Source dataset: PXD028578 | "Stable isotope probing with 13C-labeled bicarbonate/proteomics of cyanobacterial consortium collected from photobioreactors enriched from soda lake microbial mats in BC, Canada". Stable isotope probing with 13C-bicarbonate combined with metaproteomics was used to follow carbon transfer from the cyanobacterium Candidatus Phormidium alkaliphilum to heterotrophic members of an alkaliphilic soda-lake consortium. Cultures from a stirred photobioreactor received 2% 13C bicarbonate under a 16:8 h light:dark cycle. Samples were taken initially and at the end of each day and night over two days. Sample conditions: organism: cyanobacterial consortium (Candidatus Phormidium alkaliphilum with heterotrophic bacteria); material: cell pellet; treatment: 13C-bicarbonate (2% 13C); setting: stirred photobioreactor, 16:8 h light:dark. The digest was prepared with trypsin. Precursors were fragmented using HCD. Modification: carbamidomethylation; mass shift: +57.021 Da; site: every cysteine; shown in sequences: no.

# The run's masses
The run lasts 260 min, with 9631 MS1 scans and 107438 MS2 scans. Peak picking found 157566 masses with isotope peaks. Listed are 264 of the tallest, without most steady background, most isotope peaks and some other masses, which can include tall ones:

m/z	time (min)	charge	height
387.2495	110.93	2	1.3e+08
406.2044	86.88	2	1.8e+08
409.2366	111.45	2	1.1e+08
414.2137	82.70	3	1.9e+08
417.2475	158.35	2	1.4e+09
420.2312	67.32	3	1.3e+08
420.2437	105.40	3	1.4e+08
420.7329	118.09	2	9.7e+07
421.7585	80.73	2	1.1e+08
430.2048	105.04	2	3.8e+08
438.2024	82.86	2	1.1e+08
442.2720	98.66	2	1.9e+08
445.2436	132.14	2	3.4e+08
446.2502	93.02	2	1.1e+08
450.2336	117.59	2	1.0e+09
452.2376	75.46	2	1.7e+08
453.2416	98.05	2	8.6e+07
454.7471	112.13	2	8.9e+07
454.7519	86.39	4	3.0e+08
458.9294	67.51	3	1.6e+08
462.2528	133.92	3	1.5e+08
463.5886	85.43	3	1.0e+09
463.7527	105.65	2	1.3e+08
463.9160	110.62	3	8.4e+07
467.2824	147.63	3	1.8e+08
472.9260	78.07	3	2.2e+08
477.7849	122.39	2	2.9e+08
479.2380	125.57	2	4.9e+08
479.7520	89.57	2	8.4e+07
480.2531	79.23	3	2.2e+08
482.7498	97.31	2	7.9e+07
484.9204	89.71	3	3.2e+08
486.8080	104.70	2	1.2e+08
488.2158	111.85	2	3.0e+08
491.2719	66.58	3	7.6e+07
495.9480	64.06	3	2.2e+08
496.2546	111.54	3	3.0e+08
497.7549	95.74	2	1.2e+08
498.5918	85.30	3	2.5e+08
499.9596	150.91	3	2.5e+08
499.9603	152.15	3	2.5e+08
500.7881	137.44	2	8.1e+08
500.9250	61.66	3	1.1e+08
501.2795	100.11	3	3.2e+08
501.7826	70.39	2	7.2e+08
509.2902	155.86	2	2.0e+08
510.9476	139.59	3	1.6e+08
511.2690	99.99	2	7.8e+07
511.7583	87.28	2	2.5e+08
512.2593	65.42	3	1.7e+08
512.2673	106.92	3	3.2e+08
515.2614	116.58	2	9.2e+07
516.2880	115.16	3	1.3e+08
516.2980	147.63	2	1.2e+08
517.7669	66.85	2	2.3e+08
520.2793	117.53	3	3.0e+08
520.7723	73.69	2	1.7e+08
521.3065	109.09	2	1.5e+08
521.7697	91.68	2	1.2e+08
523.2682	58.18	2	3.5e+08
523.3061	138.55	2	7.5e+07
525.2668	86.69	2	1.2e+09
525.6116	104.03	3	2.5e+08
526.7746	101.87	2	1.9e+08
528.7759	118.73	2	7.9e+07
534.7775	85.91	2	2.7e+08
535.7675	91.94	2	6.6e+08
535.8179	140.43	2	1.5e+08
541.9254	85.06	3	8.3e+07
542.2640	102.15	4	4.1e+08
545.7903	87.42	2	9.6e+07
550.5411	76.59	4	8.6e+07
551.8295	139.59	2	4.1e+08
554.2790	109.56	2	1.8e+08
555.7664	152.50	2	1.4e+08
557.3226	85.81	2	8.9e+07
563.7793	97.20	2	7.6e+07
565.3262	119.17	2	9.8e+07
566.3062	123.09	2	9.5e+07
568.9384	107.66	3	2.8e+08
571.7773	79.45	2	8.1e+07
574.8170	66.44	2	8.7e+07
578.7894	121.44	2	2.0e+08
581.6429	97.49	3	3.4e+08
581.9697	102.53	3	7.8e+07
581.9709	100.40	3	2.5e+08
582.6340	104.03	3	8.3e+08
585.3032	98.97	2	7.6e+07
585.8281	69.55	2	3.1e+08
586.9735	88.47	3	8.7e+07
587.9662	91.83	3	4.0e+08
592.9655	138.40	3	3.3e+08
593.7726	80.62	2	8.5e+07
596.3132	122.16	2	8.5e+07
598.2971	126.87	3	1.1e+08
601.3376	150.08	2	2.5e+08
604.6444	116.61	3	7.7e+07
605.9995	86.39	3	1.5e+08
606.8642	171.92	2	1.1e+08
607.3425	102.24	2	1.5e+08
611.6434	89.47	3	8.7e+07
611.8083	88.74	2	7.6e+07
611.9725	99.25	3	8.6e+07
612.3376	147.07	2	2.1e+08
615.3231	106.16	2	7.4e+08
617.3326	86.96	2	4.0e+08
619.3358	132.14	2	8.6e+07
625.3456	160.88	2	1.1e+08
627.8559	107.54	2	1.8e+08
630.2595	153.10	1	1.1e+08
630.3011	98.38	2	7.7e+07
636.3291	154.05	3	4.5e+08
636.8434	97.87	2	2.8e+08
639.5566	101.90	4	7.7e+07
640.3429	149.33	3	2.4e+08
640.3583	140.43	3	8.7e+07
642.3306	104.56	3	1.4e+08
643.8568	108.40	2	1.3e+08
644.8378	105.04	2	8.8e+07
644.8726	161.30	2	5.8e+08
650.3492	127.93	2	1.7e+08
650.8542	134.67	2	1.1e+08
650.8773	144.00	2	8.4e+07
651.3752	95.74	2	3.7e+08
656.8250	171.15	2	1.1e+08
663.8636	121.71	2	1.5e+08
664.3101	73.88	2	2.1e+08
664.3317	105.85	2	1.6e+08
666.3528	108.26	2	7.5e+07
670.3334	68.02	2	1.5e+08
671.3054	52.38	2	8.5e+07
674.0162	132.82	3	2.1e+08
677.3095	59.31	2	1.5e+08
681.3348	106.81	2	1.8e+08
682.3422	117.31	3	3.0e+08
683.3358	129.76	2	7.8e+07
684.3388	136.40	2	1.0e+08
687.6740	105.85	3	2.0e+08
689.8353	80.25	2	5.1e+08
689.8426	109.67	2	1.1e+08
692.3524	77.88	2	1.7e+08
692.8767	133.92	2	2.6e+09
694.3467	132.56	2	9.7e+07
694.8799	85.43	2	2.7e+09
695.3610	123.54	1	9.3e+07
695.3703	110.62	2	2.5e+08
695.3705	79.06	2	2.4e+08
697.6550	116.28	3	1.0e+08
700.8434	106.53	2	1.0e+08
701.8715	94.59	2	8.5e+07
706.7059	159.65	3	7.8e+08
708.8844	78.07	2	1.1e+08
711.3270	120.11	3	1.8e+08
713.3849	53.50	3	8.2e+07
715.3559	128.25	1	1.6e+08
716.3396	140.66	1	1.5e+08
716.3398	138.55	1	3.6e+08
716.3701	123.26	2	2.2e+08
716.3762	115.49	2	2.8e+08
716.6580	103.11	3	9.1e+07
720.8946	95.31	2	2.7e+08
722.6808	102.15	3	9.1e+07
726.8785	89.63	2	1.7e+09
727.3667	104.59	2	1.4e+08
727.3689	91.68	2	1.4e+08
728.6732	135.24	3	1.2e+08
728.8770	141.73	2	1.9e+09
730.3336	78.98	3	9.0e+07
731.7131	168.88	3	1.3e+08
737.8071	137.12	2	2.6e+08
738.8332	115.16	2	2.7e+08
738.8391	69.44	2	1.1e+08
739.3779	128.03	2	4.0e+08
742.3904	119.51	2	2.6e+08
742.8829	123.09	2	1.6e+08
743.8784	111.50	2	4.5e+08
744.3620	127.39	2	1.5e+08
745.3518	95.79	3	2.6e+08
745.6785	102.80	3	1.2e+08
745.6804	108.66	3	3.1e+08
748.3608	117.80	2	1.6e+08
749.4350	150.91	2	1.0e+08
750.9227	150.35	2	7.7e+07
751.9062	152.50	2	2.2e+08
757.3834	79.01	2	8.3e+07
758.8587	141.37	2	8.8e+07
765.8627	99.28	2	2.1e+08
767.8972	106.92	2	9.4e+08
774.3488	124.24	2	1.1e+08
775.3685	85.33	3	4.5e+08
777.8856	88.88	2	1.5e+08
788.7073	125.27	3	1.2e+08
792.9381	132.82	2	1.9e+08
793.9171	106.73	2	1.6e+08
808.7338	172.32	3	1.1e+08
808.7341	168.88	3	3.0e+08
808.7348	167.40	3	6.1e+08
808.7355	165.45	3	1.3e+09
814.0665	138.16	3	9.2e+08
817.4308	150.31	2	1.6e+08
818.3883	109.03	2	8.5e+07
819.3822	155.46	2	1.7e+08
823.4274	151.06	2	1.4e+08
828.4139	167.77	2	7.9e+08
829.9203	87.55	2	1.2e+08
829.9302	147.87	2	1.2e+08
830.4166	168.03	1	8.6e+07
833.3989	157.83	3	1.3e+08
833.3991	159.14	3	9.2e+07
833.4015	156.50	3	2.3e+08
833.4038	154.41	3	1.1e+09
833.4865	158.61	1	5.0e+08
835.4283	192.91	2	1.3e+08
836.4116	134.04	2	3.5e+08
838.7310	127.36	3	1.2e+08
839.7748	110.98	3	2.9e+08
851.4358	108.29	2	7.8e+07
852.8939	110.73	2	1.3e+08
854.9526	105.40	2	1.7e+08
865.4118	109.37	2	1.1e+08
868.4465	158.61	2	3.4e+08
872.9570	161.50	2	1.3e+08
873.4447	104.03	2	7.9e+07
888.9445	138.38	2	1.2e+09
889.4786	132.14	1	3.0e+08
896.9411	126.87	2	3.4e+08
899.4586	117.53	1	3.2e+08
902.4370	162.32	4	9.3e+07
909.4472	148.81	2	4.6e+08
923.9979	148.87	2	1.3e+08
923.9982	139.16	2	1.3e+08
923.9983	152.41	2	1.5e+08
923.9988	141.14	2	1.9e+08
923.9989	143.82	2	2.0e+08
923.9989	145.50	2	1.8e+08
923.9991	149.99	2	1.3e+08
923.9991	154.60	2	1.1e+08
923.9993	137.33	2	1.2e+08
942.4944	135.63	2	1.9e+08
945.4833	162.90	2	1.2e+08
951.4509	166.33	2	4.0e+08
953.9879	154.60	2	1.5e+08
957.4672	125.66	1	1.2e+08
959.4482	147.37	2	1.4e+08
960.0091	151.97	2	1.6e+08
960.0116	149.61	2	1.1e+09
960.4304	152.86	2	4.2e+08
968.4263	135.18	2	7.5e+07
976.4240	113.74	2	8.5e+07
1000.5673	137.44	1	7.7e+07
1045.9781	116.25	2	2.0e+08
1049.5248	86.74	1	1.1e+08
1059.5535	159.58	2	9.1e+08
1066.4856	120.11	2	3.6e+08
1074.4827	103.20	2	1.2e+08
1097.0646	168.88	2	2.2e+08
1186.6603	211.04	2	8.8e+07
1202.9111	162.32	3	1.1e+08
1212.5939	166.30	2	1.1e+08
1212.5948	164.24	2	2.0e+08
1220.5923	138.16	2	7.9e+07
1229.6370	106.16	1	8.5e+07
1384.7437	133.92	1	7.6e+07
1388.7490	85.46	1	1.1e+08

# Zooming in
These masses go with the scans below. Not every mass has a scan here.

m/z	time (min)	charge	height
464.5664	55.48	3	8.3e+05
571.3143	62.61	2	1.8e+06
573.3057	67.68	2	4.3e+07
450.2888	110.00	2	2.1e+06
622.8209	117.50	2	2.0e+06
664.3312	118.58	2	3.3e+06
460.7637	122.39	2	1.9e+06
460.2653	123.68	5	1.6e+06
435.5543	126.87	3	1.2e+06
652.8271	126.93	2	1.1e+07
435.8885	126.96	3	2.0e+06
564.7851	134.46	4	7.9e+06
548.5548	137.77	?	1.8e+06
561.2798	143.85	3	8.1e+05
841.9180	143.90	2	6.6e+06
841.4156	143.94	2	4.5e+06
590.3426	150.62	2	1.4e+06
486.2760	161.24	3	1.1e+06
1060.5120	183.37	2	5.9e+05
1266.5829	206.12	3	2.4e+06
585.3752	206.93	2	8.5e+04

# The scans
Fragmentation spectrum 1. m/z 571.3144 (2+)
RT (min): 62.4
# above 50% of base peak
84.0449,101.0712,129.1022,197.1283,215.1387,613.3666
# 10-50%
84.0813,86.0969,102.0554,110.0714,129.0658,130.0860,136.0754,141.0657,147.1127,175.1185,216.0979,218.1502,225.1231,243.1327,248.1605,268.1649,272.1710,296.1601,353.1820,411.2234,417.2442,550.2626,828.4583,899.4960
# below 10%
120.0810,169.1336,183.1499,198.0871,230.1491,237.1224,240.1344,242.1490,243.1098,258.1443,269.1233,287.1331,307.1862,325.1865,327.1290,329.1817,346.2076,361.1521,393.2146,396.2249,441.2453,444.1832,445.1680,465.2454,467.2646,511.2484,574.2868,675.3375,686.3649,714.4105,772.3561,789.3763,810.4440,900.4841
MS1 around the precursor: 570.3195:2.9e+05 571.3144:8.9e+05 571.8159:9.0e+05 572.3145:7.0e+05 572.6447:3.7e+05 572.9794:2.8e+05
Labelled peaks: y1 (147.1127), y2 (218.1502), y3 (346.2076), y4 (417.2442), y6 (613.3666), y6 2+ (307.1862), y7 (714.4105), y9 (828.4583), y10 (899.4960), b2 (243.1327), y1-H2O (129.1022), y1-NH3 (130.0860), y3-NH3 (329.1817), y9-H2O (810.4440), y10-H2O 2+ (441.2453), b2-H2O (225.1231), b3-H2O (296.1601), b4-H2O (353.1820), b6-H2O (511.2484), a1 (102.0554), a2 (215.1387), int AG (129.0658), int PV-CO (169.1336), int PV (197.1283), int GGT-H2O (198.0871), int GGT (216.0979), int LAG (242.1490), int PVA (268.1649), int AGGT (287.1331), int PVAQ (396.2249), imm E-H2O (84.0449), imm K-NH3 (84.0813), imm L/I (86.0969), imm Q (101.0712)
Leading candidate: ELAGGTPVAQAK (99%)

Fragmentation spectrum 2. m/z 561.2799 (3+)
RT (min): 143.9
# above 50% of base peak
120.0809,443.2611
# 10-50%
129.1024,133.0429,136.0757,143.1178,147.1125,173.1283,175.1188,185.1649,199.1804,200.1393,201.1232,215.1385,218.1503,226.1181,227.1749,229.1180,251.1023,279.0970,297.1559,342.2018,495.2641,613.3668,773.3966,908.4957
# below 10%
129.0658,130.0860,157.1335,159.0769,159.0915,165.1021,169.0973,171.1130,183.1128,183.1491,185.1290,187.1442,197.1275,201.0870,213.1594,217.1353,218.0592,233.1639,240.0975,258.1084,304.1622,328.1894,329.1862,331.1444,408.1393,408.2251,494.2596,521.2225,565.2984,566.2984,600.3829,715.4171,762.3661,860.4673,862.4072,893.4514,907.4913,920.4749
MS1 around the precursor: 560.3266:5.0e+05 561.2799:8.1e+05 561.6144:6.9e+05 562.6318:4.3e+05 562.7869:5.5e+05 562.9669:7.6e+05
Labelled peaks: y1 (147.1125), y2 (218.1503), y4 (443.2611), y6 (613.3668), y7 (773.3966), b2 (227.1749), b3 (342.2018), b6 (762.3661), y1-H2O (129.1024), y1-NH3 (130.0860), y2-H2O (200.1393), y2-NH3 (201.1232), a2 (199.1804), int GI-CO (143.1178), int GI (171.1130), int CG (218.0592), int PQ (226.1181), int ID (229.1180), int EQ-H2O (240.0975), int DY-CO (251.1023), int EQ (258.1084), int DY (279.0970), int PQA (297.1559), int CGI (331.1444), int DYE (408.1393), int IDYE (521.2225), imm F (120.0809), imm C(cam) (133.0429), imm Y (136.0757)
Leading candidate: LIDYEQFCGIPQAK (99%)

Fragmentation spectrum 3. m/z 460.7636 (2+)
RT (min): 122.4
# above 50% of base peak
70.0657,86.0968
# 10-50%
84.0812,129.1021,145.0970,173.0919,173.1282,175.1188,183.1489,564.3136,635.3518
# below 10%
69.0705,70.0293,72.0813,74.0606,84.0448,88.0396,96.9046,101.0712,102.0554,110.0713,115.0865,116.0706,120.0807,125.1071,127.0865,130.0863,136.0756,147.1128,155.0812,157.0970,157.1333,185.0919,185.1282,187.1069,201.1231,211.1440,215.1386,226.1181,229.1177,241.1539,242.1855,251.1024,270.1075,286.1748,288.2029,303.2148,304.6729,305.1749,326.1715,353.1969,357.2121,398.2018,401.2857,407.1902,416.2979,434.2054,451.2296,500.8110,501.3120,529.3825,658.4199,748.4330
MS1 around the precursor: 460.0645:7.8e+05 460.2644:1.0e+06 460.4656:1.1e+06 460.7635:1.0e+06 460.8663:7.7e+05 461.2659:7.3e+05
Labelled peaks: y1 (175.1188), y3 (451.2296), y4 (564.3136), y5 (635.3518), y6 (748.4330), b2 (173.0919), b3 (286.1748), b4 (357.2121), y3-NH3 (434.2054), b2-H2O (155.0812), a1 (74.0606), a2 (145.0970), int AL-CO (157.1333), int AL (185.1282), imm E-H2O (84.0448), imm L/I (86.0968), imm E (102.0554), imm F (120.0807)
Leading candidate: TALALFER (99%)

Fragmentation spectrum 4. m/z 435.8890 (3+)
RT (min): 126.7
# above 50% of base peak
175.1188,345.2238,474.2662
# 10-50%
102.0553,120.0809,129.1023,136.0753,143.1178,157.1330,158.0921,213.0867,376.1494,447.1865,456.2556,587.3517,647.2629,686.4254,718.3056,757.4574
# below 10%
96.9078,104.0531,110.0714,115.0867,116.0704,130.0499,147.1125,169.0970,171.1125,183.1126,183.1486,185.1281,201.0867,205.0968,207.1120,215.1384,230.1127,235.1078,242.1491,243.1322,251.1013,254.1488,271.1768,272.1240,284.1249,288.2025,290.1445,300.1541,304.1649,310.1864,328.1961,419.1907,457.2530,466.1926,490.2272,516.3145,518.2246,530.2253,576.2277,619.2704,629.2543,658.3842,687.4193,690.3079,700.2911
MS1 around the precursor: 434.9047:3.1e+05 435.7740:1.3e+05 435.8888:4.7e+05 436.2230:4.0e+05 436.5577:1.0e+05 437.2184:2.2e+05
Labelled peaks: y1 (175.1188), y2 (288.2025), y3 (345.2238), y4 (474.2662), y5 (587.3517), y6 (658.3842), b2 (169.0970), b3 (284.1249), b4 (447.1865), b5 (518.2246), b6 (647.2629), b7 (718.3056), y1-NH3 (158.0921), y2-NH3 (271.1768), y3-NH3 (328.1961), y4-H2O (456.2556), b6-H2O (629.2543), b7-H2O (700.2911), a4 (419.1907), a5 (490.2272), a6 (619.2704), a7 (690.3079), int GI-CO (143.1178), int AI-CO (157.1330), int GI (171.1125), int AI (185.1281), int AE (201.0867), int YA-CO (207.1120), int PD (213.0867), int IE-CO (215.1384), int YA (235.1078), int IE (243.1322), int AEA (272.1240), int IEG (300.1541), int PDY (376.1494), int PDYAE (576.2277), imm E (102.0553), imm Y (136.0753)
Leading candidate: APDYAEAIEGIR isolated at M+1 (99%)

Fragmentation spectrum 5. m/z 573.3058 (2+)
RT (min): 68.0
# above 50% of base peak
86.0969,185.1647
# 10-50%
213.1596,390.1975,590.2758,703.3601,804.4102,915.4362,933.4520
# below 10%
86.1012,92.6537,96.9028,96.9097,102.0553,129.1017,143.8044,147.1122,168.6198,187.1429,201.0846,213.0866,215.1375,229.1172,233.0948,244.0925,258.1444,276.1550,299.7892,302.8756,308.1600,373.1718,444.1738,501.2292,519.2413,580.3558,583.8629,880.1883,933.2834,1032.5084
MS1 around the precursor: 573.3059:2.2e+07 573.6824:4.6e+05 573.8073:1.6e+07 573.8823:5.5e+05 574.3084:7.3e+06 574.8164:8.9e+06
Labelled peaks: no ion series assigned
Leading candidate: unidentified

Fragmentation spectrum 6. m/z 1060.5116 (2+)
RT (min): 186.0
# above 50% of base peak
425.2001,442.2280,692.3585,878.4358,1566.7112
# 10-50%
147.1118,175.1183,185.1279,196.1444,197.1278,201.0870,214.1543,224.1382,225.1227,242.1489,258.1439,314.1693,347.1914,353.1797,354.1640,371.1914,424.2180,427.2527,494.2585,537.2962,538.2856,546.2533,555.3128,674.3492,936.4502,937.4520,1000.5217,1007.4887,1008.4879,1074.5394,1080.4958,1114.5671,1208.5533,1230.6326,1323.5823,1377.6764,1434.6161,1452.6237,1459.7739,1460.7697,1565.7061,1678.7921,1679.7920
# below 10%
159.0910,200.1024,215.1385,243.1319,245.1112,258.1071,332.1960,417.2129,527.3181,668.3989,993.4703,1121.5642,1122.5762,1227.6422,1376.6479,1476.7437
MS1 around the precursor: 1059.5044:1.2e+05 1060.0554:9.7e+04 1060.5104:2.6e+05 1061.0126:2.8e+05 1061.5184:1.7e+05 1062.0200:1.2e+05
Labelled peaks: y1 (147.1118), y3 (332.1960), y9 (1007.4887), y15 (1565.7061), y16 (1678.7921), b2 (185.1279), b3 (314.1693), b5 (442.2280), b6 (555.3128), b5-H2O (424.2180), b6-H2O (537.2962), a6 (527.3181), y15 13C (1566.7112), y16 13C (1679.7920)
Leading candidate: ALEAGLSGDDALNAAFEE(me)NAK (10%) or ALEAGLSGDDALNAAFE(me)ENAK (10%) or ALEAGLSGD(me)DALNAAFEENAK (10%) or ALEAGLSGDD(me)ALNAAFEENAK (10%)
Too few site-determining ions to place the modification firmly.

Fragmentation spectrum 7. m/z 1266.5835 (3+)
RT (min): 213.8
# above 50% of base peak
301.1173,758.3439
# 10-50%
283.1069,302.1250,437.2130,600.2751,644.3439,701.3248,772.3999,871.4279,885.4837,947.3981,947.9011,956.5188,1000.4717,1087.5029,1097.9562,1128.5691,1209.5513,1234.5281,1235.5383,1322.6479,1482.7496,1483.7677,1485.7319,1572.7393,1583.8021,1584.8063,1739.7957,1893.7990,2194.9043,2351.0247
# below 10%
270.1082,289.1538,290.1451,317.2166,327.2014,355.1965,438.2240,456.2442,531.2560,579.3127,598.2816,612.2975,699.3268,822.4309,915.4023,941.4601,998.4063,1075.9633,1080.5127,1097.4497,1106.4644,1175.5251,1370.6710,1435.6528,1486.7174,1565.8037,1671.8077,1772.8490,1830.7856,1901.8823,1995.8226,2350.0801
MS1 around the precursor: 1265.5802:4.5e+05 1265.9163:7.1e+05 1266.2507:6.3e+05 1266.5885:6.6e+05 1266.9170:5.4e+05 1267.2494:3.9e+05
Labelled peaks: no ion series assigned
Leading candidate: no confident match

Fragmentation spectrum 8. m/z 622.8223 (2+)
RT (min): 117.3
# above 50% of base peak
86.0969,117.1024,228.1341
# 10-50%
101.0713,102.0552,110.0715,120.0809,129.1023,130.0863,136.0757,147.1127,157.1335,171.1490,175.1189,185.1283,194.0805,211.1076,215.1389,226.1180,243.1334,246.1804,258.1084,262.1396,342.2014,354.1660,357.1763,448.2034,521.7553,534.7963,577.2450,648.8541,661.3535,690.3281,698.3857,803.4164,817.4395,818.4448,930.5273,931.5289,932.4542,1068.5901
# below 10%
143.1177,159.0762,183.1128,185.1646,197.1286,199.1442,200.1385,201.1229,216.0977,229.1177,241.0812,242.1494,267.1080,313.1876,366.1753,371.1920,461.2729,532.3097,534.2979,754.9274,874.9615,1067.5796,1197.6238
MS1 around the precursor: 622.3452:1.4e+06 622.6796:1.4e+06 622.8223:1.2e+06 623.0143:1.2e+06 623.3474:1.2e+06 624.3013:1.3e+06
Labelled peaks: y1 (147.1127), y2 (262.1396), y4 (448.2034), y5 (577.2450), y6 (690.3281), y7 (803.4164), y8 (932.4542), b2 (185.1283), b3 (313.1876), y1-H2O (129.1023), y1-NH3 (130.0863), y9-H2O 2+ (521.7553), a2 (157.1335), int LQE (371.1920), imm L/I (86.0969), imm Q (101.0713), imm E (102.0552)
Leading candidate: ALQELLEADDK (99%)
Looks chimeric with: VQEIVVEHLGVEASQVK/3 at m/z 622.01, with b2 (228.1341), y2 (246.1804), b3 (357.1763), y4 (461.2729), y5 (532.3097), y6 (661.3535), y8 (817.4395), y9 (930.5273), y10 (1067.5796)

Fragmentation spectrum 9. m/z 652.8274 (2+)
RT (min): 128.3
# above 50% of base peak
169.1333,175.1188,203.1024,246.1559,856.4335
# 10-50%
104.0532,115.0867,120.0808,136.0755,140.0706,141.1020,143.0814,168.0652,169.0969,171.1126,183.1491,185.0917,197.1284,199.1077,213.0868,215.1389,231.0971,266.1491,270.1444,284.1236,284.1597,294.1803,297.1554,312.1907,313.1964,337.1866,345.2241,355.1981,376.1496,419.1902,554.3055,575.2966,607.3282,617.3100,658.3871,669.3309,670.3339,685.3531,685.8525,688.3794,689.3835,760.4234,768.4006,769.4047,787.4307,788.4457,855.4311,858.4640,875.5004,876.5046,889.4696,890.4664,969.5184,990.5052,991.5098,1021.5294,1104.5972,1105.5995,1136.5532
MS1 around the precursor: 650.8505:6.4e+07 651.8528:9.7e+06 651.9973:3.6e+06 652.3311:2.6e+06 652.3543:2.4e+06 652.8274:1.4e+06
Labelled peaks: y1 (175.1188), y3 (345.2241), y6 (658.3871), y7 (787.4307), y8 (858.4640), y9 (1021.5294), y10 (1136.5532), y11 2+ (617.3100), b2 (169.0969), b3 (284.1236), a2 (141.1020), int PDY (376.1496), imm Y (136.0755)
Leading candidate: APDYAEAIEGIR (99%)

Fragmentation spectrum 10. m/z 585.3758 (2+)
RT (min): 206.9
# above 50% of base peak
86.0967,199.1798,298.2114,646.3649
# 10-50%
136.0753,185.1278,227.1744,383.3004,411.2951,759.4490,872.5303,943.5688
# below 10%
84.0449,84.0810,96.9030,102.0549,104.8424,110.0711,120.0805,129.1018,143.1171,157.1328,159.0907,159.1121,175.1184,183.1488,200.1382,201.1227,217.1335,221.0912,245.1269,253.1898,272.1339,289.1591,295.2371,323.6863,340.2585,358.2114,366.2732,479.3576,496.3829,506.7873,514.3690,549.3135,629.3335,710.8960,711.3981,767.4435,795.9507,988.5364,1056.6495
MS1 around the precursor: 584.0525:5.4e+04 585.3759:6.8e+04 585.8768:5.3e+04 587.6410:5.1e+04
Labelled peaks: y1 (175.1184), y2 (289.1591), y4 (549.3135), y5 (646.3649), y5 2+ (323.6863), y6 (759.4490), y7 (872.5303), y8 (943.5688), y9 (1056.6495), b2 (227.1744), b3 (298.2114), b4 (411.2951), y2-NH3 (272.1339), y5-NH3 (629.3335), a2 (199.1798), a4 (383.3004), int LA-CO (157.1328), int LA (185.1278), int PF-CO (217.1335), int PF (245.1269), int LPF (358.2114), imm L/I (86.0967), imm F (120.0805)
Leading candidate: ILALLPFLNR (99%)

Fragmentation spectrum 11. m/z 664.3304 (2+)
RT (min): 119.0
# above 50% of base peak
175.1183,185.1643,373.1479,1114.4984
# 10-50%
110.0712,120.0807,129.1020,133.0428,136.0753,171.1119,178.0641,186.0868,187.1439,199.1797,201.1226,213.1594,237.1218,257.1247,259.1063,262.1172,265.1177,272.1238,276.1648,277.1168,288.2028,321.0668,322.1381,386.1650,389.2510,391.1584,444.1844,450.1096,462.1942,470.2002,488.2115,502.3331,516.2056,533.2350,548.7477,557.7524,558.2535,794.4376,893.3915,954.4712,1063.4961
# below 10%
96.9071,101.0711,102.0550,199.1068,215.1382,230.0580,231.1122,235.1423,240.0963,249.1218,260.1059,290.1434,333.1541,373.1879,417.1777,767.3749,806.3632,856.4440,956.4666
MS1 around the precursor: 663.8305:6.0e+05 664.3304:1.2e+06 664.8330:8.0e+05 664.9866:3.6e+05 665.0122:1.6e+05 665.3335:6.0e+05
Labelled peaks: y1 (175.1183), y2 (288.2028), y3 (389.2510), y4 (502.3331), y6 (794.4376), y7 (954.4712), y8 (1114.4984), y8 2+ (557.7524), b2 (213.1594), b3 (373.1879), y8-H2O 2+ (548.7477), a2 (185.1643), int CCE (450.1096), imm E (102.0550), imm C(cam) (133.0428), imm Y (136.0753), y8 2+ 13C (558.2535)
Leading candidate: LVCCEYITLR isolated at M+1 (99%)

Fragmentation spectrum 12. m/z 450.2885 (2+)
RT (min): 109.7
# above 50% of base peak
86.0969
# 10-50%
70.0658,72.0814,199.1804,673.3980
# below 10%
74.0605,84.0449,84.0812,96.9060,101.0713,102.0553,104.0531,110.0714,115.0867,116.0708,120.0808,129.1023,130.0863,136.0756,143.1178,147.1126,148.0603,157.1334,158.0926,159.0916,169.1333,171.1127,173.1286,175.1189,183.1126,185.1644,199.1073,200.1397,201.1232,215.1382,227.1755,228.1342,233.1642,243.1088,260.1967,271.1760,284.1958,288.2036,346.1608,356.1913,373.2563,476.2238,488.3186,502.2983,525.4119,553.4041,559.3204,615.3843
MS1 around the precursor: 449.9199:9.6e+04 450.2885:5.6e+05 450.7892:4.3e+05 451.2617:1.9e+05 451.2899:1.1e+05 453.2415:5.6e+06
Labelled peaks: y1 (175.1189), y2 (288.2036), y4 (488.3186), y6 (673.3980), b2 (227.1755), b3 (284.1958), y1-NH3 (158.0926), y2-NH3 (271.1760), a2 (199.1804), int LG-CO (143.1178), int LG (171.1127), int SL-CO (173.1286), int SL-H2O (183.1126), int SL (201.1232), imm Q-NH3 (84.0449), imm L/I (86.0969), imm Q (101.0713)
Leading candidate: LLGQSLIR (65%)

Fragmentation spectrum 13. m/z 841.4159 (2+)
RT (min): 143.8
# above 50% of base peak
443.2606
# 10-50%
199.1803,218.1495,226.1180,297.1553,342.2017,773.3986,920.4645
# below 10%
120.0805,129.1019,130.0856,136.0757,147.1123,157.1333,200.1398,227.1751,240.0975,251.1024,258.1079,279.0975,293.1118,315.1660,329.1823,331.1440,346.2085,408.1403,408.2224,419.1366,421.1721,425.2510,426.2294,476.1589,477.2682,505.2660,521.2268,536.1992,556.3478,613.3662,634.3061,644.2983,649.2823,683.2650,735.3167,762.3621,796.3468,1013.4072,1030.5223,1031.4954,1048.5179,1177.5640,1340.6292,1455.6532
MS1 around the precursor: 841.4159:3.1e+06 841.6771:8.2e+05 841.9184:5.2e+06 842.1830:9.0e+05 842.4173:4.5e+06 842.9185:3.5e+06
Same neutral mass as scan 2, in a different charge state and at about the same time. The peaks in common include scan 2's b2, b3, b6, y1, y2, y4, y6 and y7.
Labelled peaks: y1 (147.1123), y2 (218.1495), y3 (346.2085), y4 (443.2606), y5 (556.3478), y6 (613.3662), y7 (773.3986), y8 (920.4645), y9 (1048.5179), y10 (1177.5640), y11 (1340.6292), y12 (1455.6532), b2 (227.1751), b3 (342.2017), b4 (505.2660), b5 (634.3061), b6 (762.3621), y1-H2O (129.1019), y1-NH3 (130.0856), y2-H2O (200.1398), y3-NH3 (329.1823), y4-H2O (425.2510), y4-NH3 (426.2294), y9-NH3 (1031.4954), a2 (199.1803), a4 (477.2682), int PQ (226.1180), int EQ-H2O (240.0975), int DY-CO (251.1024), int EQ (258.1079), int DY (279.0975), int YE (293.1118), int PQA (297.1553), int CGI (331.1440), int DYE (408.1403), int YEQ (421.1721), int IDYE (521.2268), int DYEQ (536.1992), imm F (120.0805), imm Y (136.0757)
Leading candidate: LIDYEQFCGIPQAK (99%)

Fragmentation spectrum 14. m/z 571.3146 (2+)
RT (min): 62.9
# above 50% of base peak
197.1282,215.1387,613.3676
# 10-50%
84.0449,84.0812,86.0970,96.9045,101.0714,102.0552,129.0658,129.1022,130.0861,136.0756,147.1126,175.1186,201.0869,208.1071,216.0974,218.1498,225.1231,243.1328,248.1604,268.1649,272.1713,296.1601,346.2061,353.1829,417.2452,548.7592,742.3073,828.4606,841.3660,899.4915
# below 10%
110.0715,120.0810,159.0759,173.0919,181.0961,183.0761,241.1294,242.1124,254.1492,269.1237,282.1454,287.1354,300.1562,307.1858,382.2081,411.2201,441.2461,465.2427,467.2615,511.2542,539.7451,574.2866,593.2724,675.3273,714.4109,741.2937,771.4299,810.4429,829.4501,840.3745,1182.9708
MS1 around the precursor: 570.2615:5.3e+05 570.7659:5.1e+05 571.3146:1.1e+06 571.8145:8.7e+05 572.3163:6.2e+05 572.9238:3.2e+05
The same precursor as scan 1. The peaks in common include that scan's y2, y3, y4, y6, y6 2+, y7, y9 and y10.
Labelled peaks: y1 (147.1126), y2 (218.1498), y3 (346.2061), y4 (417.2452), y6 (613.3676), y6 2+ (307.1858), y7 (714.4109), y8 (771.4299), y9 (828.4606), y10 (899.4915), b2 (243.1328), y1-H2O (129.1022), y1-NH3 (130.0861), y9-H2O (810.4429), y10-H2O 2+ (441.2461), b2-H2O (225.1231), b3-H2O (296.1601), b4-H2O (353.1829), b6-H2O (511.2542), a1 (102.0552), a2 (215.1387), int AG (129.0658), int GT (159.0759), int PV (197.1282), int GGT (216.0974), int PVA (268.1649), int AGGT (287.1354), int PVAQA (467.2615), imm E-H2O (84.0449), imm K-NH3 (84.0812), imm L/I (86.0970), imm Q (101.0714)
Leading candidate: ELAGGTPVAQAK (99%)

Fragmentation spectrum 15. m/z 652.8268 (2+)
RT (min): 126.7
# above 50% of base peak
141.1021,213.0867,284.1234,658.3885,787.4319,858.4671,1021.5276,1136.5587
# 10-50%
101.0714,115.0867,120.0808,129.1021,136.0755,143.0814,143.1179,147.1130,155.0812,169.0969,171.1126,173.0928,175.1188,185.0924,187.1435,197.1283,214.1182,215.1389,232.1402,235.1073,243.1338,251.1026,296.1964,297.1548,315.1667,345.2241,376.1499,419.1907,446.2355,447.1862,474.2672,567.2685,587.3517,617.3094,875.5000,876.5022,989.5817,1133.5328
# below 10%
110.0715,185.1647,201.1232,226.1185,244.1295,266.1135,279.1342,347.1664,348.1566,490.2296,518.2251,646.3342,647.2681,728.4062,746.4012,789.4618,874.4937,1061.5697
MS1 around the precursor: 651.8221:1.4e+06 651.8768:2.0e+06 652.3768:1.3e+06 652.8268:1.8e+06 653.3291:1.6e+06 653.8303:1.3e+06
The same precursor as scan 9, but 2 min earlier. The peaks in common include scan 9's y1, y3, y6, y7, y8, y9, y10 and y11 2+.
Labelled peaks: y1 (175.1188), y3 (345.2241), y4 (474.2672), y5 (587.3517), y6 (658.3885), y7 (787.4319), y8 (858.4671), y9 (1021.5276), y10 (1136.5587), y11 2+ (617.3094), b2 (169.0969), b3 (284.1234), b4 (447.1862), b5 (518.2251), b6 (647.2681), b3-H2O (266.1135), a2 (141.1021), a4 (419.1907), a5 (490.2296), int GI-CO (143.1179), int GI (171.1126), int PD-CO (185.0924), int PD (213.0867), int IE-CO (215.1389), int YA (235.1073), int IE (243.1338), int PDY (376.1499), imm Y (136.0755)
Leading candidate: APDYAEAIEGIR (99%)

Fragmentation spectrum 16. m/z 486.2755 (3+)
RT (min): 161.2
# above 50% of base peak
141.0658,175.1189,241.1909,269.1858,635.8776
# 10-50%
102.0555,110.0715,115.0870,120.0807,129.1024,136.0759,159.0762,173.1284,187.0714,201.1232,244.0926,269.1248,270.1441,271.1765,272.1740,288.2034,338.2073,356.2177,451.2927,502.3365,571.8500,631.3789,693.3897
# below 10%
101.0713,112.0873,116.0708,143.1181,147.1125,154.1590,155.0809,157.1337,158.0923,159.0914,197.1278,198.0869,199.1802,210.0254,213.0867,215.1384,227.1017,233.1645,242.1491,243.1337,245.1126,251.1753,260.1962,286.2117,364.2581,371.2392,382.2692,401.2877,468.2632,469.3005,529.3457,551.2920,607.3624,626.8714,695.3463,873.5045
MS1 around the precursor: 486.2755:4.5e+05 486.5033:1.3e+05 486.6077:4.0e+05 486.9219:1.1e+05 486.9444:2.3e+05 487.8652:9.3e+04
Labelled peaks: no ion series assigned
Leading candidate: unknown

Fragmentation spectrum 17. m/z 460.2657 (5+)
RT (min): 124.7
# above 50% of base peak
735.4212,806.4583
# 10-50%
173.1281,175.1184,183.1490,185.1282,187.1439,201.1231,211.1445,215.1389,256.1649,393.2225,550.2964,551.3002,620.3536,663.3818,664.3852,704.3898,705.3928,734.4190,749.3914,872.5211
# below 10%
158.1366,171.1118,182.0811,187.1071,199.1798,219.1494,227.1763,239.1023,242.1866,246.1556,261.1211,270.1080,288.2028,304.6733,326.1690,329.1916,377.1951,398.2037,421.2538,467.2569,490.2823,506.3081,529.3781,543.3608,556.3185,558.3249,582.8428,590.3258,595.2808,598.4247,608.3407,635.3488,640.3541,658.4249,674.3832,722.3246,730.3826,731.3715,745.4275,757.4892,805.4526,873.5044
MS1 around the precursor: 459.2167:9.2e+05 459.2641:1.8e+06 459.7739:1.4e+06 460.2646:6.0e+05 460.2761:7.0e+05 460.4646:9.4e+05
Labelled peaks: y4 (529.3781), y5 (658.4249), y6 (757.4892), y7 (872.5211), b2 (201.1231), b13-NH3 2+ (704.3898), a2 (173.1281)
Leading candidate: ISPIKPGDPIDYKDVELLRK isolated at M+1 (90%)

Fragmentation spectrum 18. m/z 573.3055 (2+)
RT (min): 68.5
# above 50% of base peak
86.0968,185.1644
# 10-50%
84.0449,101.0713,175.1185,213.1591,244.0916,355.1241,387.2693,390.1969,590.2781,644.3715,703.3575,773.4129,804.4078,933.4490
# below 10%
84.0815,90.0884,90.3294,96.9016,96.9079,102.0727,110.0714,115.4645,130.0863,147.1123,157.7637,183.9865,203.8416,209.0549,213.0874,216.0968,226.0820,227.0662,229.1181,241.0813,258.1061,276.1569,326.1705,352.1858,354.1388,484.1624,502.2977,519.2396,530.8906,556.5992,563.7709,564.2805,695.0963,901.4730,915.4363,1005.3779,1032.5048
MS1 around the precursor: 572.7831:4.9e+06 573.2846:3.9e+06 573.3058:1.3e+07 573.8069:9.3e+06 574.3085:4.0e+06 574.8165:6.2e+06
Labelled peaks: no ion series assigned
Leading candidate: no confident match

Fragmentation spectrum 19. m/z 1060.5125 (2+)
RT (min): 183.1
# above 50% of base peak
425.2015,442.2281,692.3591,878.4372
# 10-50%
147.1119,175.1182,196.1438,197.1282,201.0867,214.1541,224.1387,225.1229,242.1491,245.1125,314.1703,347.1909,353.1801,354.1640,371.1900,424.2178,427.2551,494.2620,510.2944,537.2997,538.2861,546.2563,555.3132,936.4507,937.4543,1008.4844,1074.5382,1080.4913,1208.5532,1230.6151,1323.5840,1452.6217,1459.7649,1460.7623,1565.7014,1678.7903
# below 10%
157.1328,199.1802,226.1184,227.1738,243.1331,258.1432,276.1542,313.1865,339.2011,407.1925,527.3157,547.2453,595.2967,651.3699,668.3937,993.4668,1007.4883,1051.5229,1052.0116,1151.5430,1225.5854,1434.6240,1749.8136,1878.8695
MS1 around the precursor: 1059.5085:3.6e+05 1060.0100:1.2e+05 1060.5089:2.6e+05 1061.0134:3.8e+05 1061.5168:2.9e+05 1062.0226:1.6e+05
Labelled peaks: y1 (147.1119), y9 (993.4668), y15 (1565.7014), y16 (1678.7903), b3 (314.1703), b5 (442.2281), b6 (555.3132), b5-H2O (424.2178), b6-H2O (537.2997), a2 (157.1328), a6 (527.3157), int AGL (242.1491), int GLS (258.1432), int LEAG (371.1900)
Leading candidate: ALEAGLSGD(me)DALNAAFEENAK (15%) or ALEAGLSGDD(me)ALNAAFEENAK (15%)
Too few site-determining ions to place the modification firmly.

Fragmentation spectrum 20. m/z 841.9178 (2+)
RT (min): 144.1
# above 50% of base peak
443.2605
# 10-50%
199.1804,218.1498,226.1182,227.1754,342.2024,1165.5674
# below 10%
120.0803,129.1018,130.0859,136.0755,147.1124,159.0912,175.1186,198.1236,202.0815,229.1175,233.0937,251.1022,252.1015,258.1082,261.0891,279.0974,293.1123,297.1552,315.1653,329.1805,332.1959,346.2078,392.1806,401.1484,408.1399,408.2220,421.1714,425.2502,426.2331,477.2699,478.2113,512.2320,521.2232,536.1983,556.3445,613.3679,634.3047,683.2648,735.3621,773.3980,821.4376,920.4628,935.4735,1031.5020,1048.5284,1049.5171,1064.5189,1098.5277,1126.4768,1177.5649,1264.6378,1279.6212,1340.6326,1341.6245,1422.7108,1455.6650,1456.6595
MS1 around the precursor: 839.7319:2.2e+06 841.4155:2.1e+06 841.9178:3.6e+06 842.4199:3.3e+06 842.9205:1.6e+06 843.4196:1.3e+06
Labelled peaks: y1 (147.1124), y2 (218.1498), y3 (346.2078), y4 (443.2605), y5 (556.3445), y6 (613.3679), y7 (773.3980), y8 (920.4628), y9 (1048.5284), y10 (1177.5649), y11 (1340.6326), y12 (1455.6650), b2 (227.1754), b3 (342.2024), b5 (634.3047), b9 (1126.4768), y1-H2O (129.1018), y1-NH3 (130.0859), y3-NH3 (329.1805), y4-H2O (425.2502), y4-NH3 (426.2331), y9-NH3 (1031.5020), a2 (199.1804), int PQ-CO (198.1236), int PQ (226.1182), int ID (229.1175), int DY-CO (251.1022), int EQ (258.1082), int DY (279.0974), int YE (293.1123), int PQA (297.1552), int IDY (392.1806), int DYE (408.1399), int YEQ (421.1714), int FCGI (478.2113), int IDYE (521.2232), int DYEQ (536.1983), imm F (120.0803), imm Y (136.0755), y11 13C (1341.6245), y12 13C (1456.6595)
Leading candidate: LIDYEQFCGIPQAK isolated at M+1 (99%)

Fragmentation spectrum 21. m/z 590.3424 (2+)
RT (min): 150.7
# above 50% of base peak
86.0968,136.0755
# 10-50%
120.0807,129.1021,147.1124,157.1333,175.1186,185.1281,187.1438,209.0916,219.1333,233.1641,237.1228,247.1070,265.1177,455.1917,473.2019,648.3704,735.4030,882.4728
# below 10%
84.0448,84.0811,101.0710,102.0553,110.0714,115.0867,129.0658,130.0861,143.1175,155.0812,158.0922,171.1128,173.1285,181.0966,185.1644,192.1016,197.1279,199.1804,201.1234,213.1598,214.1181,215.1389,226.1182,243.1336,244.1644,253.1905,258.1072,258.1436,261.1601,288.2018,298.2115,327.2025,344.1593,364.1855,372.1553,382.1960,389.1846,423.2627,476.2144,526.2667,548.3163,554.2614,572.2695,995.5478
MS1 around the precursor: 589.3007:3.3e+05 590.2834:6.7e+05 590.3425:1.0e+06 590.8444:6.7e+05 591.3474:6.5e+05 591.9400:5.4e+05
Labelled peaks: y1 (147.1124), y3 (423.2627), y5 (648.3704), y6 (735.4030), y7 (882.4728), y8 (995.5478), b2 (185.1281), b3 (298.2115), y1-H2O (129.1021), y1-NH3 (130.0861), a2 (157.1333), int PQ (226.1182), int LF-CO (233.1641), int LF (261.1601), int PQY (389.1846), int SPQY (476.2144), imm Q-NH3 (84.0448), imm K-NH3 (84.0811), imm L/I (86.0968), imm Q (101.0710), imm F (120.0807), imm Y (136.0755)
Leading candidate: ALLFSPQYLK (99%)

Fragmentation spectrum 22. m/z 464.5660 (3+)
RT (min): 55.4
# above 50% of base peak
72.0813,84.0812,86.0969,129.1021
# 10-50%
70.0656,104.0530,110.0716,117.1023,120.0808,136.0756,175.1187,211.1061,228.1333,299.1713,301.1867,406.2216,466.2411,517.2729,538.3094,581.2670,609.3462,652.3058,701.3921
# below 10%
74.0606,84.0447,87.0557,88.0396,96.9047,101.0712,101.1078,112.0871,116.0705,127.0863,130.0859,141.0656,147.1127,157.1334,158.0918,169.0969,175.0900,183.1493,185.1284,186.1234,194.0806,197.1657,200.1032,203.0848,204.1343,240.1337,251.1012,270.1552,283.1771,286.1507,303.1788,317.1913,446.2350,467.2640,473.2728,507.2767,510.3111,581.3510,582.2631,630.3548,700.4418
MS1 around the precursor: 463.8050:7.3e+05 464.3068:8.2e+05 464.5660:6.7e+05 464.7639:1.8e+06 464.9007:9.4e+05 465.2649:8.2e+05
Labelled peaks: y1 (175.1187), y2 (303.1788), y3 (466.2411), y4 (581.2670), y5 (652.3058), b6 (538.3094), b7 (609.3462), y1-NH3 (158.0918), y2-NH3 (286.1507), a6 (510.3111), a7 (581.3510), int PAA (240.1337), imm P (70.0656), imm Q-NH3 (84.0447), imm D (88.0396), imm Q (101.0712), imm M (104.0530), imm R-NH3 (112.0871), imm Y (136.0756)
Leading candidate: ARPAAAAMADYQR (99%)
Looks chimeric with: VQALAEAAR/2 at m/z 464.76, with b2 (228.1333), b3 (299.1713), y3 (317.1913), y4 (446.2350), y5 (517.2729), y6 (630.3548), y7 (701.3921)

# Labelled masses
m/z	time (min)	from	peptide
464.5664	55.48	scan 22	ARPAAAAMADYQR
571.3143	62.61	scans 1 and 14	ELAGGTPVAQAK
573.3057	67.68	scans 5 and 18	unlabelled
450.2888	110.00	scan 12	LLGQSLIR (uncertain)
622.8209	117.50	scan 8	ALQELLEADDK
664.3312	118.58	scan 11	LVCCEYITLR isolated at M+1
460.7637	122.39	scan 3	TALALFER
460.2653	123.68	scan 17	ISPIKPGDPIDYKDVELLRK isolated at M+1
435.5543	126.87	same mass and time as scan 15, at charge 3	APDYAEAIEGIR
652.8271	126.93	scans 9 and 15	APDYAEAIEGIR
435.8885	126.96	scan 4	APDYAEAIEGIR isolated at M+1
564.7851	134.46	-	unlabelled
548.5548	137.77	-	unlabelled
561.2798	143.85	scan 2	LIDYEQFCGIPQAK
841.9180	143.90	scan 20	LIDYEQFCGIPQAK isolated at M+1
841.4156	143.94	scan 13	LIDYEQFCGIPQAK
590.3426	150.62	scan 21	ALLFSPQYLK
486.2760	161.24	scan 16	unlabelled
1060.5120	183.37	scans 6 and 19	ALEAGLSGD(me)DALNAAFEENAK (only a guess)
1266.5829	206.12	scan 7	unlabelled
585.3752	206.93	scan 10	ILALLPFLNR